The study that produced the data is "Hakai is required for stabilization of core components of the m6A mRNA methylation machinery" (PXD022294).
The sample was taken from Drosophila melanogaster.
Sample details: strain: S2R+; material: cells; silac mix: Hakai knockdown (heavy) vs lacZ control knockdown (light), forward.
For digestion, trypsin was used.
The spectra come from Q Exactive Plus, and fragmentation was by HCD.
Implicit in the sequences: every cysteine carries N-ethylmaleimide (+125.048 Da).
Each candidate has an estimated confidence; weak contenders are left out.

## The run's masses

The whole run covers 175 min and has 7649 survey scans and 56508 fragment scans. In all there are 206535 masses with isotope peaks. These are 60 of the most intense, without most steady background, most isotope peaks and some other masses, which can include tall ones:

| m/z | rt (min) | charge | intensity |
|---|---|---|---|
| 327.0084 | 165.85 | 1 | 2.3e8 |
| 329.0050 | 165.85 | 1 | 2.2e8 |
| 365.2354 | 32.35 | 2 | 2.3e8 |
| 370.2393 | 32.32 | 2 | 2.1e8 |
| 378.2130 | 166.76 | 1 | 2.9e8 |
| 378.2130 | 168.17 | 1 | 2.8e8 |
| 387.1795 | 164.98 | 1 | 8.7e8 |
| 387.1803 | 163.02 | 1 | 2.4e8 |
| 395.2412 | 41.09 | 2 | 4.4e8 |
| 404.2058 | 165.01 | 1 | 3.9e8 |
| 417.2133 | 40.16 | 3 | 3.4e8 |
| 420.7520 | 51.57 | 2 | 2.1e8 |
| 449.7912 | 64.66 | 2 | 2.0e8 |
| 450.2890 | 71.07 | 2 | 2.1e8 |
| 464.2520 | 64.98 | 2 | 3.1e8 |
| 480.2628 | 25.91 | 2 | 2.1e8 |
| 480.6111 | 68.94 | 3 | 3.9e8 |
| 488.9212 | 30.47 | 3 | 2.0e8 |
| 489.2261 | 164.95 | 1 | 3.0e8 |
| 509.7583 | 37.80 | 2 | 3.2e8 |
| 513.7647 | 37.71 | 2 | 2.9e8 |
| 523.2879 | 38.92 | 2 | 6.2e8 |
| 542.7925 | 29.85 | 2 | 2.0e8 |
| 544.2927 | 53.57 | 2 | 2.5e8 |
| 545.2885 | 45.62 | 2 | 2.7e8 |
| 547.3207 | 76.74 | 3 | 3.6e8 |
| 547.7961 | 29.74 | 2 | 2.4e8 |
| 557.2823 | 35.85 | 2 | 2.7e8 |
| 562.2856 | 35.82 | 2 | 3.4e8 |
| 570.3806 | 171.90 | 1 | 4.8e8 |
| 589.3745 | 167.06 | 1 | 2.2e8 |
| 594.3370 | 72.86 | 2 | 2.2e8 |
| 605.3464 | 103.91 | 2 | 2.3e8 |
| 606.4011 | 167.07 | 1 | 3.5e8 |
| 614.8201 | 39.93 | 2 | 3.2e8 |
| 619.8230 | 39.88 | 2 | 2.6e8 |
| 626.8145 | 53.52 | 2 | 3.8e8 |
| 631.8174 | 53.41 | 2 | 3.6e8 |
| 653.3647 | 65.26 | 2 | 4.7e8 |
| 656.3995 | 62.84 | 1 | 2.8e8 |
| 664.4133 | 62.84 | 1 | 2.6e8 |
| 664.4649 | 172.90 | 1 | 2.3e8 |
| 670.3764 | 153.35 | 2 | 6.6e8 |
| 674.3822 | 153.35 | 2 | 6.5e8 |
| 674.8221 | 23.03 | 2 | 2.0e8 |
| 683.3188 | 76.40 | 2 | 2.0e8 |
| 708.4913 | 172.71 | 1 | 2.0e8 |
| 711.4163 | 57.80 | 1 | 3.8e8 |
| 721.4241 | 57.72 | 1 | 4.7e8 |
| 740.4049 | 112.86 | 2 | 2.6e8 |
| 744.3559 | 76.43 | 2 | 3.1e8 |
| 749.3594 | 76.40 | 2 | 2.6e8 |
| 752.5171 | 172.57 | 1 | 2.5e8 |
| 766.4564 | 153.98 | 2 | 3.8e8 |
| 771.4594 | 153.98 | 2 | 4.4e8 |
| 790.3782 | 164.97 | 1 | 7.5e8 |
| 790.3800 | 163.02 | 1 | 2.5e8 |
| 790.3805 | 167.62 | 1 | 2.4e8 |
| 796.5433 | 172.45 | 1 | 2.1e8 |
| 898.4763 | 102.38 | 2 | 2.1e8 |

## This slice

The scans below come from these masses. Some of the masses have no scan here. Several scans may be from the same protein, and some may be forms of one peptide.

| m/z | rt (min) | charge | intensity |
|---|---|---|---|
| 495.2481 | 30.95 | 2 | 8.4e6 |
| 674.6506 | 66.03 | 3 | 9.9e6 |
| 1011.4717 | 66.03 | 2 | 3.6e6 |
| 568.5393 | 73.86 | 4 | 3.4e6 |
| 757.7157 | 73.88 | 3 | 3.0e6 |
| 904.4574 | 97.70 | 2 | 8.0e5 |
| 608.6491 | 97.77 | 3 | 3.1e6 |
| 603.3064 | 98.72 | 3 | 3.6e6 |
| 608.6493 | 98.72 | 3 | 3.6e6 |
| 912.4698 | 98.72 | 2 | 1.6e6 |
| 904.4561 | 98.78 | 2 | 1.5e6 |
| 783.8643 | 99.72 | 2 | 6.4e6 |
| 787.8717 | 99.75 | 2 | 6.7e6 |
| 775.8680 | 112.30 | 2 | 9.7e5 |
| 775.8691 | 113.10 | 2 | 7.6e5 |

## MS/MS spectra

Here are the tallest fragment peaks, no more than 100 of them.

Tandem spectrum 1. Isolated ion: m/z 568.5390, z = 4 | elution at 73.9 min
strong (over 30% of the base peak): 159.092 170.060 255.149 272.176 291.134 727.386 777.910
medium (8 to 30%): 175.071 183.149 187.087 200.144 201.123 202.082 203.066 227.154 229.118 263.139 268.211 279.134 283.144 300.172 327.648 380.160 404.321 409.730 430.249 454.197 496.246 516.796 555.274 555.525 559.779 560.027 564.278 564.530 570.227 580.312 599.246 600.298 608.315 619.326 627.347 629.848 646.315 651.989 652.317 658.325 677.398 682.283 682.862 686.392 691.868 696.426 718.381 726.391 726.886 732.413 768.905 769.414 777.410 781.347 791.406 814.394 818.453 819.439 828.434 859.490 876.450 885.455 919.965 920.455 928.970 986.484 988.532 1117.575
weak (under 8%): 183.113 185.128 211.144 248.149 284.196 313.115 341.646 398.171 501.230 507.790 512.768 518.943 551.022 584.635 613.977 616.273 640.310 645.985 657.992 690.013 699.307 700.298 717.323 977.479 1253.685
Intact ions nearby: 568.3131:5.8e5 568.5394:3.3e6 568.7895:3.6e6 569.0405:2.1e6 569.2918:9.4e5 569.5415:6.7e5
Annotation: 268.211 = y2 +LK(+8.01) | 404.321 = y3 +K(+8.01) | 284.196 = y4++ +Y | 696.426 = y5 +E | 859.490 = y6 +Y | 430.249 = y6++ | 988.532 = y7 +E | 1117.575 = y8 +E | 1253.685 = y9 +K(+8.01) | 627.347 = y9++ | 691.868 = y10++ +E | 727.386 = y11++ +A | 777.910 = y12++ +T | 518.943 = y12+++ | 828.434 = y13++ +T | 885.455 = y14++ +N | 928.970 = y15++ +S | 986.484 = y16++ +D | 657.992 = y16+++ | 300.172 = b2 +WL | 616.273 = b5 +DSN | 717.323 = b6 +T | 682.862 = y10-H2O++ | 718.381 = y11-H2O++ | 768.905 = y12-H2O++ | 876.450 = y14-H2O++ | 919.965 = y15-H2O++ | 920.455 = y15-NH3++ | 977.479 = y16-H2O++ | 599.246 = b5-NH3 | 699.307 = b6-H2O | 700.298 = b6-NH3 | 272.176 = a2 | 564.278 = p-NH3++++ | 175.071 = int(DS-CO) | 201.123 = int(LD-CO) | 202.082 = int(SN) | 203.066 = int(DS) | 229.118 = int(LD) | 159.092 = immonium W | 564.530 = p-NH3++++ 13C | 658.325 = y16+++ 13C
Best hit: WLDSNTTAEK(+8.01)EEYEYK(+8.01)LK(+8.01) (almost certain, 99%)
From: Heat shock protein 68 (Hsp68, O97125)

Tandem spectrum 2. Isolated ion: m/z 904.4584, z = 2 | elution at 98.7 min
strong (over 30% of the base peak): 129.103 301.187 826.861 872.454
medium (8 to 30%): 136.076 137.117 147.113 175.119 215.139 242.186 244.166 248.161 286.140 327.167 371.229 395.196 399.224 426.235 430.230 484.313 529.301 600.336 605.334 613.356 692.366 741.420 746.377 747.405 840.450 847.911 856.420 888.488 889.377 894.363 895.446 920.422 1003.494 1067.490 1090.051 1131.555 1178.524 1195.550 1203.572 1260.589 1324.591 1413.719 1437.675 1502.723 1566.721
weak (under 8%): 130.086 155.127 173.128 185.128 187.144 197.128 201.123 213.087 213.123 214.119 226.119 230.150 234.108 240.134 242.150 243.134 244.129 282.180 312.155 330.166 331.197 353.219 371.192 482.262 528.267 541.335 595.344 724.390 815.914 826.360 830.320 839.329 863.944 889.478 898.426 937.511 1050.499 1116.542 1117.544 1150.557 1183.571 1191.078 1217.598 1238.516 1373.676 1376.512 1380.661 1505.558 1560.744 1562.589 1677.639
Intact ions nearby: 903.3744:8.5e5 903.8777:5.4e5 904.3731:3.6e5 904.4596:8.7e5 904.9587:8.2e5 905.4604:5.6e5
Annotation: 147.113 = y1 +K | 248.161 = y2 +T | 395.196 = y3 +M(+15.99) | 605.334 = y5 +PI | 692.366 = y6 +S | 920.422 = y7 +C | 1067.490 = y8 +F | 1195.550 = y9 +Q | 1324.591 = y10 +E | 1437.675 = y11 +L | 1566.721 = y12 +E | 847.911 = y13++ +K | 242.186 = b2 +LK | 371.229 = b3 +E | 484.313 = b4 +L | 613.356 = b5 +E | 741.420 = b6 +Q | 888.488 = b7 +F | 1116.542 = b8 +C | 1203.572 = b9 +S | 1413.719 = b11 +PI | 1560.744 = b12 +M(+15.99) | 129.103 = y1-H2O | 130.086 = y1-NH3 | 230.150 = y2-H2O | 331.197 = y3-CH4SO | 541.335 = y5-CH4SO | 856.420 = y7-CH4SO | 1003.494 = y8-CH4SO | 1131.555 = y9-CH4SO | 1178.524 = y9-NH3 | 1260.589 = y10-CH4SO | 1373.676 = y11-CH4SO | 1502.723 = y12-CH4SO | 815.914 = y13-CH4SO++ | 353.219 = b3-H2O | 595.344 = b5-H2O | 724.390 = b6-NH3 | 872.454 = p-CH4SO++ | 895.446 = p-H2O++ | 371.192 = int(LEQ) | 1117.544 = b8 13C
Best hit: LKELEQFCSPIM(+15.99)TK (almost certain, 99%)
From: Heat shock protein 68 (Hsp68, O97125)

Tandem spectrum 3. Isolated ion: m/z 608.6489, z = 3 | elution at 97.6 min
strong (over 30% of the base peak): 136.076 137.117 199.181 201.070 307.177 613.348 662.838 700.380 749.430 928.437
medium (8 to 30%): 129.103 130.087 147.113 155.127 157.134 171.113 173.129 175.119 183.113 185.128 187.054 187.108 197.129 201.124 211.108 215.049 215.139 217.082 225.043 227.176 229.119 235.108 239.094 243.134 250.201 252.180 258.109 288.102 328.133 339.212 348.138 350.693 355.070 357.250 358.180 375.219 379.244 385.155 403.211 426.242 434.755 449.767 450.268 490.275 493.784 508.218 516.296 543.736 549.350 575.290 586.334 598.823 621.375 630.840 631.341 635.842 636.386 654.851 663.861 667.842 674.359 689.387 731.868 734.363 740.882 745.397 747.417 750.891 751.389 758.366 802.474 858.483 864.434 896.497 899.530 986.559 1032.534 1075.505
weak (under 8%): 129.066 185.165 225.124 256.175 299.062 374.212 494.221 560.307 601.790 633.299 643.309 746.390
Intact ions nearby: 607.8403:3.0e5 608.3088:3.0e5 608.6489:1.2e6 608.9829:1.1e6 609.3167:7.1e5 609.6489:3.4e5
Annotation: 155.127 = y1 +K(+8.01) | 256.175 = y2 +T | 403.211 = y3 +M(+15.99) | 516.296 = y4 +I | 613.348 = y5 +P | 307.177 = y5++ | 700.380 = y6 +S | 350.693 = y6++ | 928.437 = y7 +C | 1075.505 = y8 +F | 250.201 = b2 +LK(+8.01) | 379.244 = b3 +E | 621.375 = b5 +LE | 749.430 = b6 +Q | 375.219 = b6++ | 896.497 = b7 +F | 137.117 = y1-H2O | 339.212 = y3-CH4SO | 549.350 = y5-CH4SO | 636.386 = y6-CH4SO | 864.434 = y7-CH4SO | 358.180 = int(PIM(+15.99))
Best hit: LK(+8.01)ELEQFCSPIM(+15.99)TK(+8.01) (almost certain, 99%)
From: Heat shock protein 68 (Hsp68, O97125)

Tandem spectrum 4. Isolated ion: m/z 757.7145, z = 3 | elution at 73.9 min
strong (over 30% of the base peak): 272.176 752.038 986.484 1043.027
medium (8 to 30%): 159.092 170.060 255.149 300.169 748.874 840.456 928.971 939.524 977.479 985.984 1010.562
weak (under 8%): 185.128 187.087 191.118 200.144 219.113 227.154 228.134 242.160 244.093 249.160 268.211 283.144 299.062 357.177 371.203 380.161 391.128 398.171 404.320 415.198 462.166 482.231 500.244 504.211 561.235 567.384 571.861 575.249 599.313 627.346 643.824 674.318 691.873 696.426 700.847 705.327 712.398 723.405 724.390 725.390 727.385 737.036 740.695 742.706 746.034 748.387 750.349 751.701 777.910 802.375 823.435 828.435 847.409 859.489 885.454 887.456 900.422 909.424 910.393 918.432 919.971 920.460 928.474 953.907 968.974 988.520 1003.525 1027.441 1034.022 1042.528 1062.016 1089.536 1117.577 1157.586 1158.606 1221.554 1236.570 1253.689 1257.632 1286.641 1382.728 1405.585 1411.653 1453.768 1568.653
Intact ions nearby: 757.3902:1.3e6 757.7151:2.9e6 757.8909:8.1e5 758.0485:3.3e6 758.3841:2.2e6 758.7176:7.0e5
Same neutral mass as scan 1, at another charge and at about the same time. Shared peaks include scan 1's y9++, y10++, y11++, y12++, y13++, y14++, y15++ and y16++.
Annotation: 268.211 = y2 +LK(+8.01) | 404.320 = y3 +K(+8.01) | 567.384 = y4 +Y | 696.426 = y5 +E | 859.489 = y6 +Y | 1117.577 = y8 +EE | 1253.689 = y9 +K(+8.01) | 627.346 = y9++ | 1382.728 = y10 +E | 691.873 = y10++ | 1453.768 = y11 +A | 727.385 = y11++ | 777.910 = y12++ +T | 828.435 = y13++ +T | 885.454 = y14++ +N | 928.971 = y15++ +S | 986.484 = y16++ +D | 1043.027 = y17++ +L | 300.169 = b2 +WL | 415.198 = b3 +D | 919.971 = y15-H2O++ | 920.460 = y15-NH3++ | 977.479 = y16-H2O++ | 1034.022 = y17-H2O++ | 272.176 = a2 | 752.038 = p-NH3+++ | 159.092 = immonium W
Best hit: WLDSNTTAEK(+8.01)EEYEYK(+8.01)LK(+8.01) (almost certain, 99%)
From: Heat shock protein 68 (Hsp68, O97125)

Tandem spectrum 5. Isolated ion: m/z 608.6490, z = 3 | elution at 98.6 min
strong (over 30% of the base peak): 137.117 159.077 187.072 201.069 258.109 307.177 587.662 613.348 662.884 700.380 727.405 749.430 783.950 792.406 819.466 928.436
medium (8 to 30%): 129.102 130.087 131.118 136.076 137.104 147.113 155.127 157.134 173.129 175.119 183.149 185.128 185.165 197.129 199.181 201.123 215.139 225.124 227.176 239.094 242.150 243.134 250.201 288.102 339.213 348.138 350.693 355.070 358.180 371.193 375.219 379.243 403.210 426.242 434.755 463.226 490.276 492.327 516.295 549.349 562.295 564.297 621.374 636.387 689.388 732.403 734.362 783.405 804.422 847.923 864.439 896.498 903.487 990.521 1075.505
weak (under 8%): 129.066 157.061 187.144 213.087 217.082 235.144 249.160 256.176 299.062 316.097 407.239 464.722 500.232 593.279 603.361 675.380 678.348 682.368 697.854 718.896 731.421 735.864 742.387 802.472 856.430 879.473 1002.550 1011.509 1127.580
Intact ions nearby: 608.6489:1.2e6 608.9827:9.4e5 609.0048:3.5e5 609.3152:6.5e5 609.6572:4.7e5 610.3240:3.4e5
Same precursor as scan 3. The peaks in common include that scan's y3, y4, y5, y5++, y6, y6++, y7 and y8.
Annotation: 155.127 = y1 +K(+8.01) | 256.176 = y2 +T | 403.210 = y3 +M(+15.99) | 516.295 = y4 +I | 613.348 = y5 +P | 307.177 = y5++ | 700.380 = y6 +S | 350.693 = y6++ | 928.436 = y7 +C | 464.722 = y7++ | 1075.505 = y8 +F | 250.201 = b2 +LK(+8.01) | 379.243 = b3 +E | 492.327 = b4 +L | 621.374 = b5 +E | 749.430 = b6 +Q | 375.219 = b6++ | 896.498 = b7 +F | 137.117 = y1-H2O | 339.213 = y3-CH4SO | 549.349 = y5-CH4SO | 682.368 = y6-H2O | 864.439 = y7-CH4SO | 1011.509 = y8-CH4SO | 593.279 = y9-H2O++ | 603.361 = b5-H2O | 731.421 = b6-H2O | 732.403 = b6-NH3 | 879.473 = b7-NH3 | 358.180 = int(PIM(+15.99)) | 371.193 = int(LEQ) | 500.232 = int(ELEQ)
Best hit: LK(+8.01)ELEQFCSPIM(+15.99)TK(+8.01) (almost certain, 99%)
From: Heat shock protein 68 (Hsp68, O97125)

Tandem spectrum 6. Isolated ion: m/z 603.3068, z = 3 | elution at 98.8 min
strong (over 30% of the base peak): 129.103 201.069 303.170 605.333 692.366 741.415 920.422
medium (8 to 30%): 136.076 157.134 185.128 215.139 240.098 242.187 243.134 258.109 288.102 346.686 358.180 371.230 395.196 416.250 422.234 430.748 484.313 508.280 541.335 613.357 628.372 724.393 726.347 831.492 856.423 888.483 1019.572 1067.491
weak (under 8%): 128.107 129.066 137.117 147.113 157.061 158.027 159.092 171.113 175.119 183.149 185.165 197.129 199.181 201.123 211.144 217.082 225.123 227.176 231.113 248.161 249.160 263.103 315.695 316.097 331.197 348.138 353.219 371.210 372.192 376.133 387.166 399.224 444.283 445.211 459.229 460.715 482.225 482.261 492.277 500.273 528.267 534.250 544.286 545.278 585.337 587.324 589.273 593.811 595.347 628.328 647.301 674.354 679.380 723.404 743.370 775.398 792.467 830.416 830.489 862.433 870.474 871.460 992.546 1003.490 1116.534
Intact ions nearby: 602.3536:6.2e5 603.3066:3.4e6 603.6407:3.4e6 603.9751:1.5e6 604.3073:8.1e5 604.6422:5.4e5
Same neutral mass as scan 2, in a different charge state and at about the same time. Shared peaks include scan 2's b8, y1, y2, y3, y5, y6, y7 and y8.
Annotation: 147.113 = y1 +K | 248.161 = y2 +T | 395.196 = y3 +M(+15.99) | 508.280 = y4 +I | 605.333 = y5 +P | 303.170 = y5++ | 692.366 = y6 +S | 346.686 = y6++ | 920.422 = y7 +C | 460.715 = y7++ | 1067.491 = y8 +F | 534.250 = y8++ | 242.187 = b2 +LK | 371.230 = b3 +E | 484.313 = b4 +L | 613.357 = b5 +E | 741.415 = b6 +Q | 371.210 = b6++ | 888.483 = b7 +F | 1116.534 = b8 +C | 129.103 = y1-H2O | 331.197 = y3-CH4SO | 444.283 = y4-CH4SO | 541.335 = y5-CH4SO | 587.324 = y5-H2O | 628.372 = y6-CH4SO | 674.354 = y6-H2O | 856.423 = y7-CH4SO | 1003.490 = y8-CH4SO | 589.273 = y9-H2O++ | 353.219 = b3-H2O | 595.347 = b5-H2O | 723.404 = b6-H2O | 724.393 = b6-NH3 | 870.474 = b7-H2O | 871.460 = b7-NH3 | 183.149 = int(PI-CO) | 211.144 = int(PI) | 215.139 = int(EL-CO) | 225.123 = int(EL-H2O) | 240.098 = int(EQ-H2O) | 243.134 = int(EL) | 258.109 = int(EQ) | 288.102 = int(CS-CO) | 316.097 = int(CS) | 348.138 = int(FC-CO) | 358.180 = int(PIM(+15.99)) | 376.133 = int(FC) | 445.211 = int(SPIM(+15.99)) | 459.229 = int(PIM(+15.99)T) | 500.273 = int(KELE)
Best hit: LKELEQFCSPIM(+15.99)TK (almost certain, 99%)
From: Heat shock protein 68 (Hsp68, O97125)

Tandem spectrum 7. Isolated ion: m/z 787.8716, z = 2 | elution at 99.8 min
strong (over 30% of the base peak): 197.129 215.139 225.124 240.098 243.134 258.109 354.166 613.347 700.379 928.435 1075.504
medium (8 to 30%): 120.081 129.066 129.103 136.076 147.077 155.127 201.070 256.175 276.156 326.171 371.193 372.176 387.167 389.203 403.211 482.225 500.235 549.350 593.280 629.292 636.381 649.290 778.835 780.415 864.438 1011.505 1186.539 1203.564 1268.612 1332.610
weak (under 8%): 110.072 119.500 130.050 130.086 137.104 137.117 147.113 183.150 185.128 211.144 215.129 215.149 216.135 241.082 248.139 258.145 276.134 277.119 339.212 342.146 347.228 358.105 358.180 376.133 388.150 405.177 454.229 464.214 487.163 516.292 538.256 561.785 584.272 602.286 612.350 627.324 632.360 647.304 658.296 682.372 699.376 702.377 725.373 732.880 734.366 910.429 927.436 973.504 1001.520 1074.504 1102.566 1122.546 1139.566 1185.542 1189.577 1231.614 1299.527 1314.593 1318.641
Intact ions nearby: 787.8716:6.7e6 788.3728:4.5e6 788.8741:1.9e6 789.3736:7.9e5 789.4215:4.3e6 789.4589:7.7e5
Relative to scan 3, the neutral mass is about 249.20 Da lighter. Shared peaks include that scan's y1, y2, y3, y4, y5, y6, y7 and y8. Shifted by that mass: that scan's b5 to 372.176 (b3 here), b6 to 500.235 (b4 here), b7 to 647.304 (b5 here).
Annotation: 155.127 = y1 +K(+8.01) | 256.175 = y2 +T | 403.211 = y3 +M(+15.99) | 516.292 = y4 +I | 613.347 = y5 +P | 700.379 = y6 +S | 928.435 = y7 +C | 1075.504 = y8 +F | 538.256 = y8++ | 1203.564 = y9 +Q | 602.286 = y9++ | 1332.610 = y10 +E | 243.134 = b2 +EL | 372.176 = b3 +E | 500.235 = b4 +Q | 647.304 = b5 +F | 137.117 = y1-H2O | 339.212 = y3-CH4SO | 549.350 = y5-CH4SO | 636.381 = y6-CH4SO | 682.372 = y6-H2O | 864.438 = y7-CH4SO | 910.429 = y7-H2O | 1011.505 = y8-CH4SO | 1139.566 = y9-CH4SO | 1185.542 = y9-H2O | 1186.539 = y9-NH3 | 593.280 = y9-H2O++ | 1268.612 = y10-CH4SO | 1314.593 = y10-H2O | 658.296 = y10-NH3++ | 225.124 = b2-H2O | 354.166 = b3-H2O | 482.225 = b4-H2O | 629.292 = b5-H2O | 215.139 = a2 | 183.150 = int(PI-CO) | 211.144 = int(PI) | 240.098 = int(EQ-H2O) | 248.139 = int(QF-CO) | 258.109 = int(EQ) | 276.134 = int(QF) | 358.180 = int(PIM(+15.99)) | 371.193 = int(LEQ) | 376.133 = int(FC) | 387.167 = int(EQF-H2O) | 405.177 = int(EQF) | 120.081 = immonium F
Best hit: ELEQFCSPIM(+15.99)TK(+8.01) (almost certain, 99%)
From: Heat shock protein 68 (Hsp68, O97125)

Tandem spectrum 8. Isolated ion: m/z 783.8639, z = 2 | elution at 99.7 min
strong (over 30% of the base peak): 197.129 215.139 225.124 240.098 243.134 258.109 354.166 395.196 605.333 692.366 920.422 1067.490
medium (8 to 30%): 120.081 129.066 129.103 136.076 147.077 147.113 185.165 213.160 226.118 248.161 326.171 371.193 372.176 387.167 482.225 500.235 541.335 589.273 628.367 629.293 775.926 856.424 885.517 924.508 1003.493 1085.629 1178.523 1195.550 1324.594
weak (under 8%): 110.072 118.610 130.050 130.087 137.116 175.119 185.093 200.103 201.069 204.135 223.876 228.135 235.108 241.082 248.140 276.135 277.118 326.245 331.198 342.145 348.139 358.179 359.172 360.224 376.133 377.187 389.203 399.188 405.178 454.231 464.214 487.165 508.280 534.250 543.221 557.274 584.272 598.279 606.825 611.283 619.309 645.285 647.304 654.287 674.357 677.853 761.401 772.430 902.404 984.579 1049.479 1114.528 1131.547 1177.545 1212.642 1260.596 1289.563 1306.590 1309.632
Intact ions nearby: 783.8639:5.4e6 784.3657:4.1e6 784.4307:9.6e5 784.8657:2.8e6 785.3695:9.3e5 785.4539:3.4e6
Against scan 7, the neutral mass is about 8.02 Da lighter. Shared peaks include scan 7's b2, b3, b4 and b5. Moved by the same mass: that scan's y1 to 147.113, y2 to 248.161, y3 to 395.196, y4 to 508.280, y5 to 605.333.
Annotation: 147.113 = y1 +K | 248.161 = y2 +T | 395.196 = y3 +M(+15.99) | 508.280 = y4 +I | 605.333 = y5 +P | 692.366 = y6 +S | 920.422 = y7 +C | 1067.490 = y8 +F | 534.250 = y8++ | 1195.550 = y9 +Q | 598.279 = y9++ | 1324.594 = y10 +E | 243.134 = b2 +EL | 372.176 = b3 +E | 500.235 = b4 +Q | 647.304 = b5 +F | 129.103 = y1-H2O | 130.087 = y1-NH3 | 331.198 = y3-CH4SO | 377.187 = y3-H2O | 541.335 = y5-CH4SO | 628.367 = y6-CH4SO | 674.357 = y6-H2O | 856.424 = y7-CH4SO | 902.404 = y7-H2O | 1003.493 = y8-CH4SO | 1049.479 = y8-H2O | 1131.547 = y9-CH4SO | 1177.545 = y9-H2O | 1178.523 = y9-NH3 | 589.273 = y9-H2O++ | 1260.596 = y10-CH4SO | 1306.590 = y10-H2O | 654.287 = y10-NH3++ | 225.124 = b2-H2O | 354.166 = b3-H2O | 482.225 = b4-H2O | 629.293 = b5-H2O | 215.139 = a2 | 619.309 = a5 | 185.093 = int(SP) | 240.098 = int(EQ-H2O) | 248.140 = int(QF-CO) | 258.109 = int(EQ) | 276.135 = int(QF) | 348.139 = int(FC-CO) | 358.179 = int(PIM(+15.99)) | 371.193 = int(LEQ) | 376.133 = int(FC) | 387.167 = int(EQF-H2O) | 405.178 = int(EQF) | 120.081 = immonium F
Best hit: ELEQFCSPIM(+15.99)TK (almost certain, 99%)
From: Heat shock protein 68 (Hsp68, O97125)

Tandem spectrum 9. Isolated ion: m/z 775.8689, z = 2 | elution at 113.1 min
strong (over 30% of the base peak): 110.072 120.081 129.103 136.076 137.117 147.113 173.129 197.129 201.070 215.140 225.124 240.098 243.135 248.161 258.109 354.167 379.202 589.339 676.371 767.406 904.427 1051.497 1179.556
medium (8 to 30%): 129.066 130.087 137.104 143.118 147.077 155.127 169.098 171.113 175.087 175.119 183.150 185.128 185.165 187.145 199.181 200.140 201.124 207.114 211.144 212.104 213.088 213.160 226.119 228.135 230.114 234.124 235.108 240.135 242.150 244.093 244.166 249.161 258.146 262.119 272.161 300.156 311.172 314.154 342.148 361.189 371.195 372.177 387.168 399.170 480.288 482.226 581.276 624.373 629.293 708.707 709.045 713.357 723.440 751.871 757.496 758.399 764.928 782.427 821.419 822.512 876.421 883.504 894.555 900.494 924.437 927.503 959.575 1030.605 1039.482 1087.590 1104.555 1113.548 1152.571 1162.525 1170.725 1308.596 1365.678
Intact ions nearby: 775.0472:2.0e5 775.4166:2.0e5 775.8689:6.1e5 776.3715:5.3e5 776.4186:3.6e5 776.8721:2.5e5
Compared with scan 8, the neutral mass is about 15.99 Da lighter. The peaks in common include scan 8's b2, b3, y1 and y2. Moved by the same mass: scan 8's y3 to 379.202, y5 to 589.339, y6 to 676.371, y7 to 904.427, y8 to 1051.497.
Annotation: 147.113 = y1 +K | 248.161 = y2 +T | 379.202 = y3 +M | 589.339 = y5 +PI | 676.371 = y6 +S | 904.427 = y7 +C | 1051.497 = y8 +F | 1179.556 = y9 +Q | 1308.596 = y10 +E | 243.135 = b2 +EL | 372.177 = b3 +E | 129.103 = y1-H2O | 130.087 = y1-NH3 | 361.189 = y3-H2O | 1162.525 = y9-NH3 | 581.276 = y9-H2O++ | 225.124 = b2-H2O | 354.167 = b3-H2O | 482.226 = b4-H2O | 629.293 = b5-H2O | 215.140 = a2 | 371.195 = int(LEQ) | 120.081 = immonium F
Best hit: ELEQFCSPIMTK (almost certain, 99%)
From: Heat shock protein 68 (Hsp68, O97125)

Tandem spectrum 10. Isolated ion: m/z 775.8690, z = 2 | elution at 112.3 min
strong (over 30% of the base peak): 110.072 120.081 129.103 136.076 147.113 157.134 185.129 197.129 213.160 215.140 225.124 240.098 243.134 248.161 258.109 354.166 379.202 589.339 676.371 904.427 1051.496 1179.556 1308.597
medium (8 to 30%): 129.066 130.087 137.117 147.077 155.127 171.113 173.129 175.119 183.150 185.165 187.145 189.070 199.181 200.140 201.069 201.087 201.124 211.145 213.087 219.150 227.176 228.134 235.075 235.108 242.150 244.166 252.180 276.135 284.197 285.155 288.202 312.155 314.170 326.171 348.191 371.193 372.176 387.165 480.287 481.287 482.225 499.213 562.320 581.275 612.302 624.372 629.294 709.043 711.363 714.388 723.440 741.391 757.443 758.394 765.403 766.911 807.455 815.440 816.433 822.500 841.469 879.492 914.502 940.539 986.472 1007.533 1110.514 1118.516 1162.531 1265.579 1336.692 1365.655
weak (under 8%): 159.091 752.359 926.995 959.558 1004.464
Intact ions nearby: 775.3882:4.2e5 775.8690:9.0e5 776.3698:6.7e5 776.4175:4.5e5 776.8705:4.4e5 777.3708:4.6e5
The same precursor as scan 9. Recurring here: scan 9's y2, y3, y5, y6, y7, y8, y9 and y10.
Annotation: 147.113 = y1 +K | 248.161 = y2 +T | 379.202 = y3 +M | 589.339 = y5 +PI | 676.371 = y6 +S | 904.427 = y7 +C | 1051.496 = y8 +F | 1179.556 = y9 +Q | 1308.597 = y10 +E | 243.134 = b2 +EL | 372.176 = b3 +E | 129.103 = y1-H2O | 130.087 = y1-NH3 | 1162.531 = y9-NH3 | 581.275 = y9-H2O++ | 225.124 = b2-H2O | 354.166 = b3-H2O | 482.225 = b4-H2O | 629.294 = b5-H2O | 215.140 = a2 | 183.150 = int(PI-CO) | 211.145 = int(PI) | 240.098 = int(EQ-H2O) | 258.109 = int(EQ) | 276.135 = int(QF) | 371.193 = int(LEQ) | 120.081 = immonium F
Best hit: ELEQFCSPIMTK (almost certain, 99%)
From: Heat shock protein 68 (Hsp68, O97125)

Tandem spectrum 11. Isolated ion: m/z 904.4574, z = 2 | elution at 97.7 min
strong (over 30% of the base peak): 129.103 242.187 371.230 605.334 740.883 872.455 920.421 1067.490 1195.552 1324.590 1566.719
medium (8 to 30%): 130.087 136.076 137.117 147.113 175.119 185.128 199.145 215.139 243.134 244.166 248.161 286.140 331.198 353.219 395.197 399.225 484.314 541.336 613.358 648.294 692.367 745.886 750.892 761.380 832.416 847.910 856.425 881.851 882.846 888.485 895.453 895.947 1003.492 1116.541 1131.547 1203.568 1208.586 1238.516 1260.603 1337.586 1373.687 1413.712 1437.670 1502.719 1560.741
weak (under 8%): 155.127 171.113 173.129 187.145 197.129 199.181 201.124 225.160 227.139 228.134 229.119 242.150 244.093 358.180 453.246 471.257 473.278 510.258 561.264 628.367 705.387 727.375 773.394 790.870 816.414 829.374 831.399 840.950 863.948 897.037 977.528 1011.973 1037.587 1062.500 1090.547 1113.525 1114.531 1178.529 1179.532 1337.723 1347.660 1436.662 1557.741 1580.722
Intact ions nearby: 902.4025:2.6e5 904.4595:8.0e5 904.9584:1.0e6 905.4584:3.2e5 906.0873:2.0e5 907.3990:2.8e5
The same neutral mass as scan 6, at another charge. Recurring here: that scan's b8, y1, y2, y3, y5, y6, y7 and y8.
Annotation: 147.113 = y1 +K | 248.161 = y2 +T | 395.197 = y3 +M(+15.99) | 605.334 = y5 +PI | 692.367 = y6 +S | 920.421 = y7 +C | 1067.490 = y8 +F | 1195.552 = y9 +Q | 1324.590 = y10 +E | 1437.670 = y11 +L | 1566.719 = y12 +E | 847.910 = y13++ +K | 242.187 = b2 +LK | 371.230 = b3 +E | 484.314 = b4 +L | 613.358 = b5 +E | 888.485 = b7 +QF | 1116.541 = b8 +C | 1203.568 = b9 +S | 1413.712 = b11 +PI | 1560.741 = b12 +M(+15.99) | 831.399 = b13++ +T | 129.103 = y1-H2O | 130.087 = y1-NH3 | 331.198 = y3-CH4SO | 541.336 = y5-CH4SO | 628.367 = y6-CH4SO | 856.425 = y7-CH4SO | 1003.492 = y8-CH4SO | 1131.547 = y9-CH4SO | 1178.529 = y9-NH3 | 1260.603 = y10-CH4SO | 1373.687 = y11-CH4SO | 1502.719 = y12-CH4SO | 225.160 = b2-NH3 | 353.219 = b3-H2O | 872.455 = p-CH4SO++ | 895.453 = p-H2O++ | 895.947 = p-NH3++ | 215.139 = int(EL-CO) | 243.134 = int(EL) | 358.180 = int(PIM(+15.99)) | 1179.532 = y9-NH3 13C
Best hit: LKELEQFCSPIM(+15.99)TK (almost certain, 99%)
From: Heat shock protein 68 (Hsp68, O97125)

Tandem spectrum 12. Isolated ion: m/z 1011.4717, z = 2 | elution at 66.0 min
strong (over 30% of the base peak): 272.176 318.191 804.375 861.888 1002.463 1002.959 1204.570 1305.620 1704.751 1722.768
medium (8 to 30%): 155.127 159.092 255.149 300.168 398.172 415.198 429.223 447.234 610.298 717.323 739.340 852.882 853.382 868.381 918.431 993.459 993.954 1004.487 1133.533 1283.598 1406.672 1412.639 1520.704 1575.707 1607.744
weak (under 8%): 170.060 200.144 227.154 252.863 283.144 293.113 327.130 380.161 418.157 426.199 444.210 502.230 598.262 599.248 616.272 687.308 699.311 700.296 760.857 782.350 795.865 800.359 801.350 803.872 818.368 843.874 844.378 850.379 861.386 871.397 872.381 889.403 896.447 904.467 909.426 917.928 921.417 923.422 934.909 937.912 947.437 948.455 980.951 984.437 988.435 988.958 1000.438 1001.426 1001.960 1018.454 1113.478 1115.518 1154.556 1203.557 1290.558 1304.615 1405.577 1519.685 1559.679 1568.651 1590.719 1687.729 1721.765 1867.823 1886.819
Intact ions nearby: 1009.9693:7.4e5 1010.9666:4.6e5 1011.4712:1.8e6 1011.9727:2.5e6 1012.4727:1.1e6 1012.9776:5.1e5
Against scan 4, the neutral mass is about 249.19 Da lighter. Recurring here: scan 4's b2 and b3. Shifted by that mass: that scan's y3 to 155.127 (y1 here), y4 to 318.191 (y2 here), y5 to 447.234 (y3 here), y6 to 610.298 (y4 here), y8 to 868.381 (y6 here).
Annotation: 155.127 = y1 +K(+8.01) | 318.191 = y2 +Y | 447.234 = y3 +E | 610.298 = y4 +Y | 739.340 = y5 +E | 868.381 = y6 +E | 1004.487 = y7 +K(+8.01) | 1133.533 = y8 +E | 1204.570 = y9 +A | 1305.620 = y10 +T | 1406.672 = y11 +T | 1520.704 = y12 +N | 760.857 = y12++ | 1607.744 = y13 +S | 804.375 = y13++ | 1722.768 = y14 +D | 861.888 = y14++ | 918.431 = y15++ +L | 300.168 = b2 +WL | 415.198 = b3 +D | 502.230 = b4 +S | 616.272 = b5 +N | 717.323 = b6 +T | 818.368 = b7 +T | 889.403 = b8 +A | 1018.454 = b9 +E | 1154.556 = b10 +K(+8.01) | 1283.598 = b11 +E | 1412.639 = b12 +E | 1575.707 = b13 +Y | 1704.751 = b14 +E | 852.882 = b14++ | 1867.823 = b15 +Y | 429.223 = y3-H2O | 850.379 = y6-H2O | 1115.518 = y8-H2O | 1590.719 = y13-NH3 | 795.865 = y13-NH3++ | 853.382 = y14-NH3++ | 909.426 = y15-H2O++ | 598.262 = b5-H2O | 599.248 = b5-NH3 | 699.311 = b6-H2O | 700.296 = b6-NH3 | 800.359 = b7-H2O | 871.397 = b8-H2O | 872.381 = b8-NH3 | 1000.438 = b9-H2O | 1001.426 = b9-NH3 | 1687.729 = b14-NH3 | 843.874 = b14-H2O++ | 272.176 = a2 | 1002.463 = p-H2O++ | 1002.959 = p-NH3++ | 293.113 = int(EY) | 418.157 = int(DSNT) | 159.092 = immonium W | 844.378 = b14-H2O++ 13C
Best hit: WLDSNTTAEK(+8.01)EEYEYK(+8.01) (almost certain, 99%)
From: Heat shock protein 68 (Hsp68, O97125)

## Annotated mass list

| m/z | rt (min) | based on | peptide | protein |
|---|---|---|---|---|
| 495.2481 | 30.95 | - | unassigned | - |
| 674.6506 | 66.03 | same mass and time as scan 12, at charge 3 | WLDSNTTAEK(+8.01)EEYEYK(+8.01) | Hsp68 |
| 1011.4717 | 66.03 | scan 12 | WLDSNTTAEK(+8.01)EEYEYK(+8.01) | Hsp68 |
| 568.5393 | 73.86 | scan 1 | WLDSNTTAEK(+8.01)EEYEYK(+8.01)LK(+8.01) | Hsp68 |
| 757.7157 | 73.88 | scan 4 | WLDSNTTAEK(+8.01)EEYEYK(+8.01)LK(+8.01) | Hsp68 |
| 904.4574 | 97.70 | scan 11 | LKELEQFCSPIM(+15.99)TK | Hsp68 |
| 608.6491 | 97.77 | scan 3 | LK(+8.01)ELEQFCSPIM(+15.99)TK(+8.01) | Hsp68 |
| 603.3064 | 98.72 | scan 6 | LKELEQFCSPIM(+15.99)TK | Hsp68 |
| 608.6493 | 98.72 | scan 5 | LK(+8.01)ELEQFCSPIM(+15.99)TK(+8.01) | Hsp68 |
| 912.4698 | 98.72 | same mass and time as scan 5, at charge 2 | LK(+8.01)ELEQFCSPIM(+15.99)TK(+8.01) | Hsp68 |
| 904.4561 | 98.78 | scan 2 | LKELEQFCSPIM(+15.99)TK | Hsp68 |
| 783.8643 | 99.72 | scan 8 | ELEQFCSPIM(+15.99)TK | Hsp68 |
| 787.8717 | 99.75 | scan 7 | ELEQFCSPIM(+15.99)TK(+8.01) | Hsp68 |
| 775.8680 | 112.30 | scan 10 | ELEQFCSPIMTK | Hsp68 |
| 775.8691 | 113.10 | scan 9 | ELEQFCSPIMTK | Hsp68 |

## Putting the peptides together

- Scans 1, 2, 3, 4, 5, 6, 7, 8, 9, 10, 11 and 12: 4 peptides of Heat shock protein 68 (Hsp68, O97125). These scans cover residues 576-605 of its 635 residues.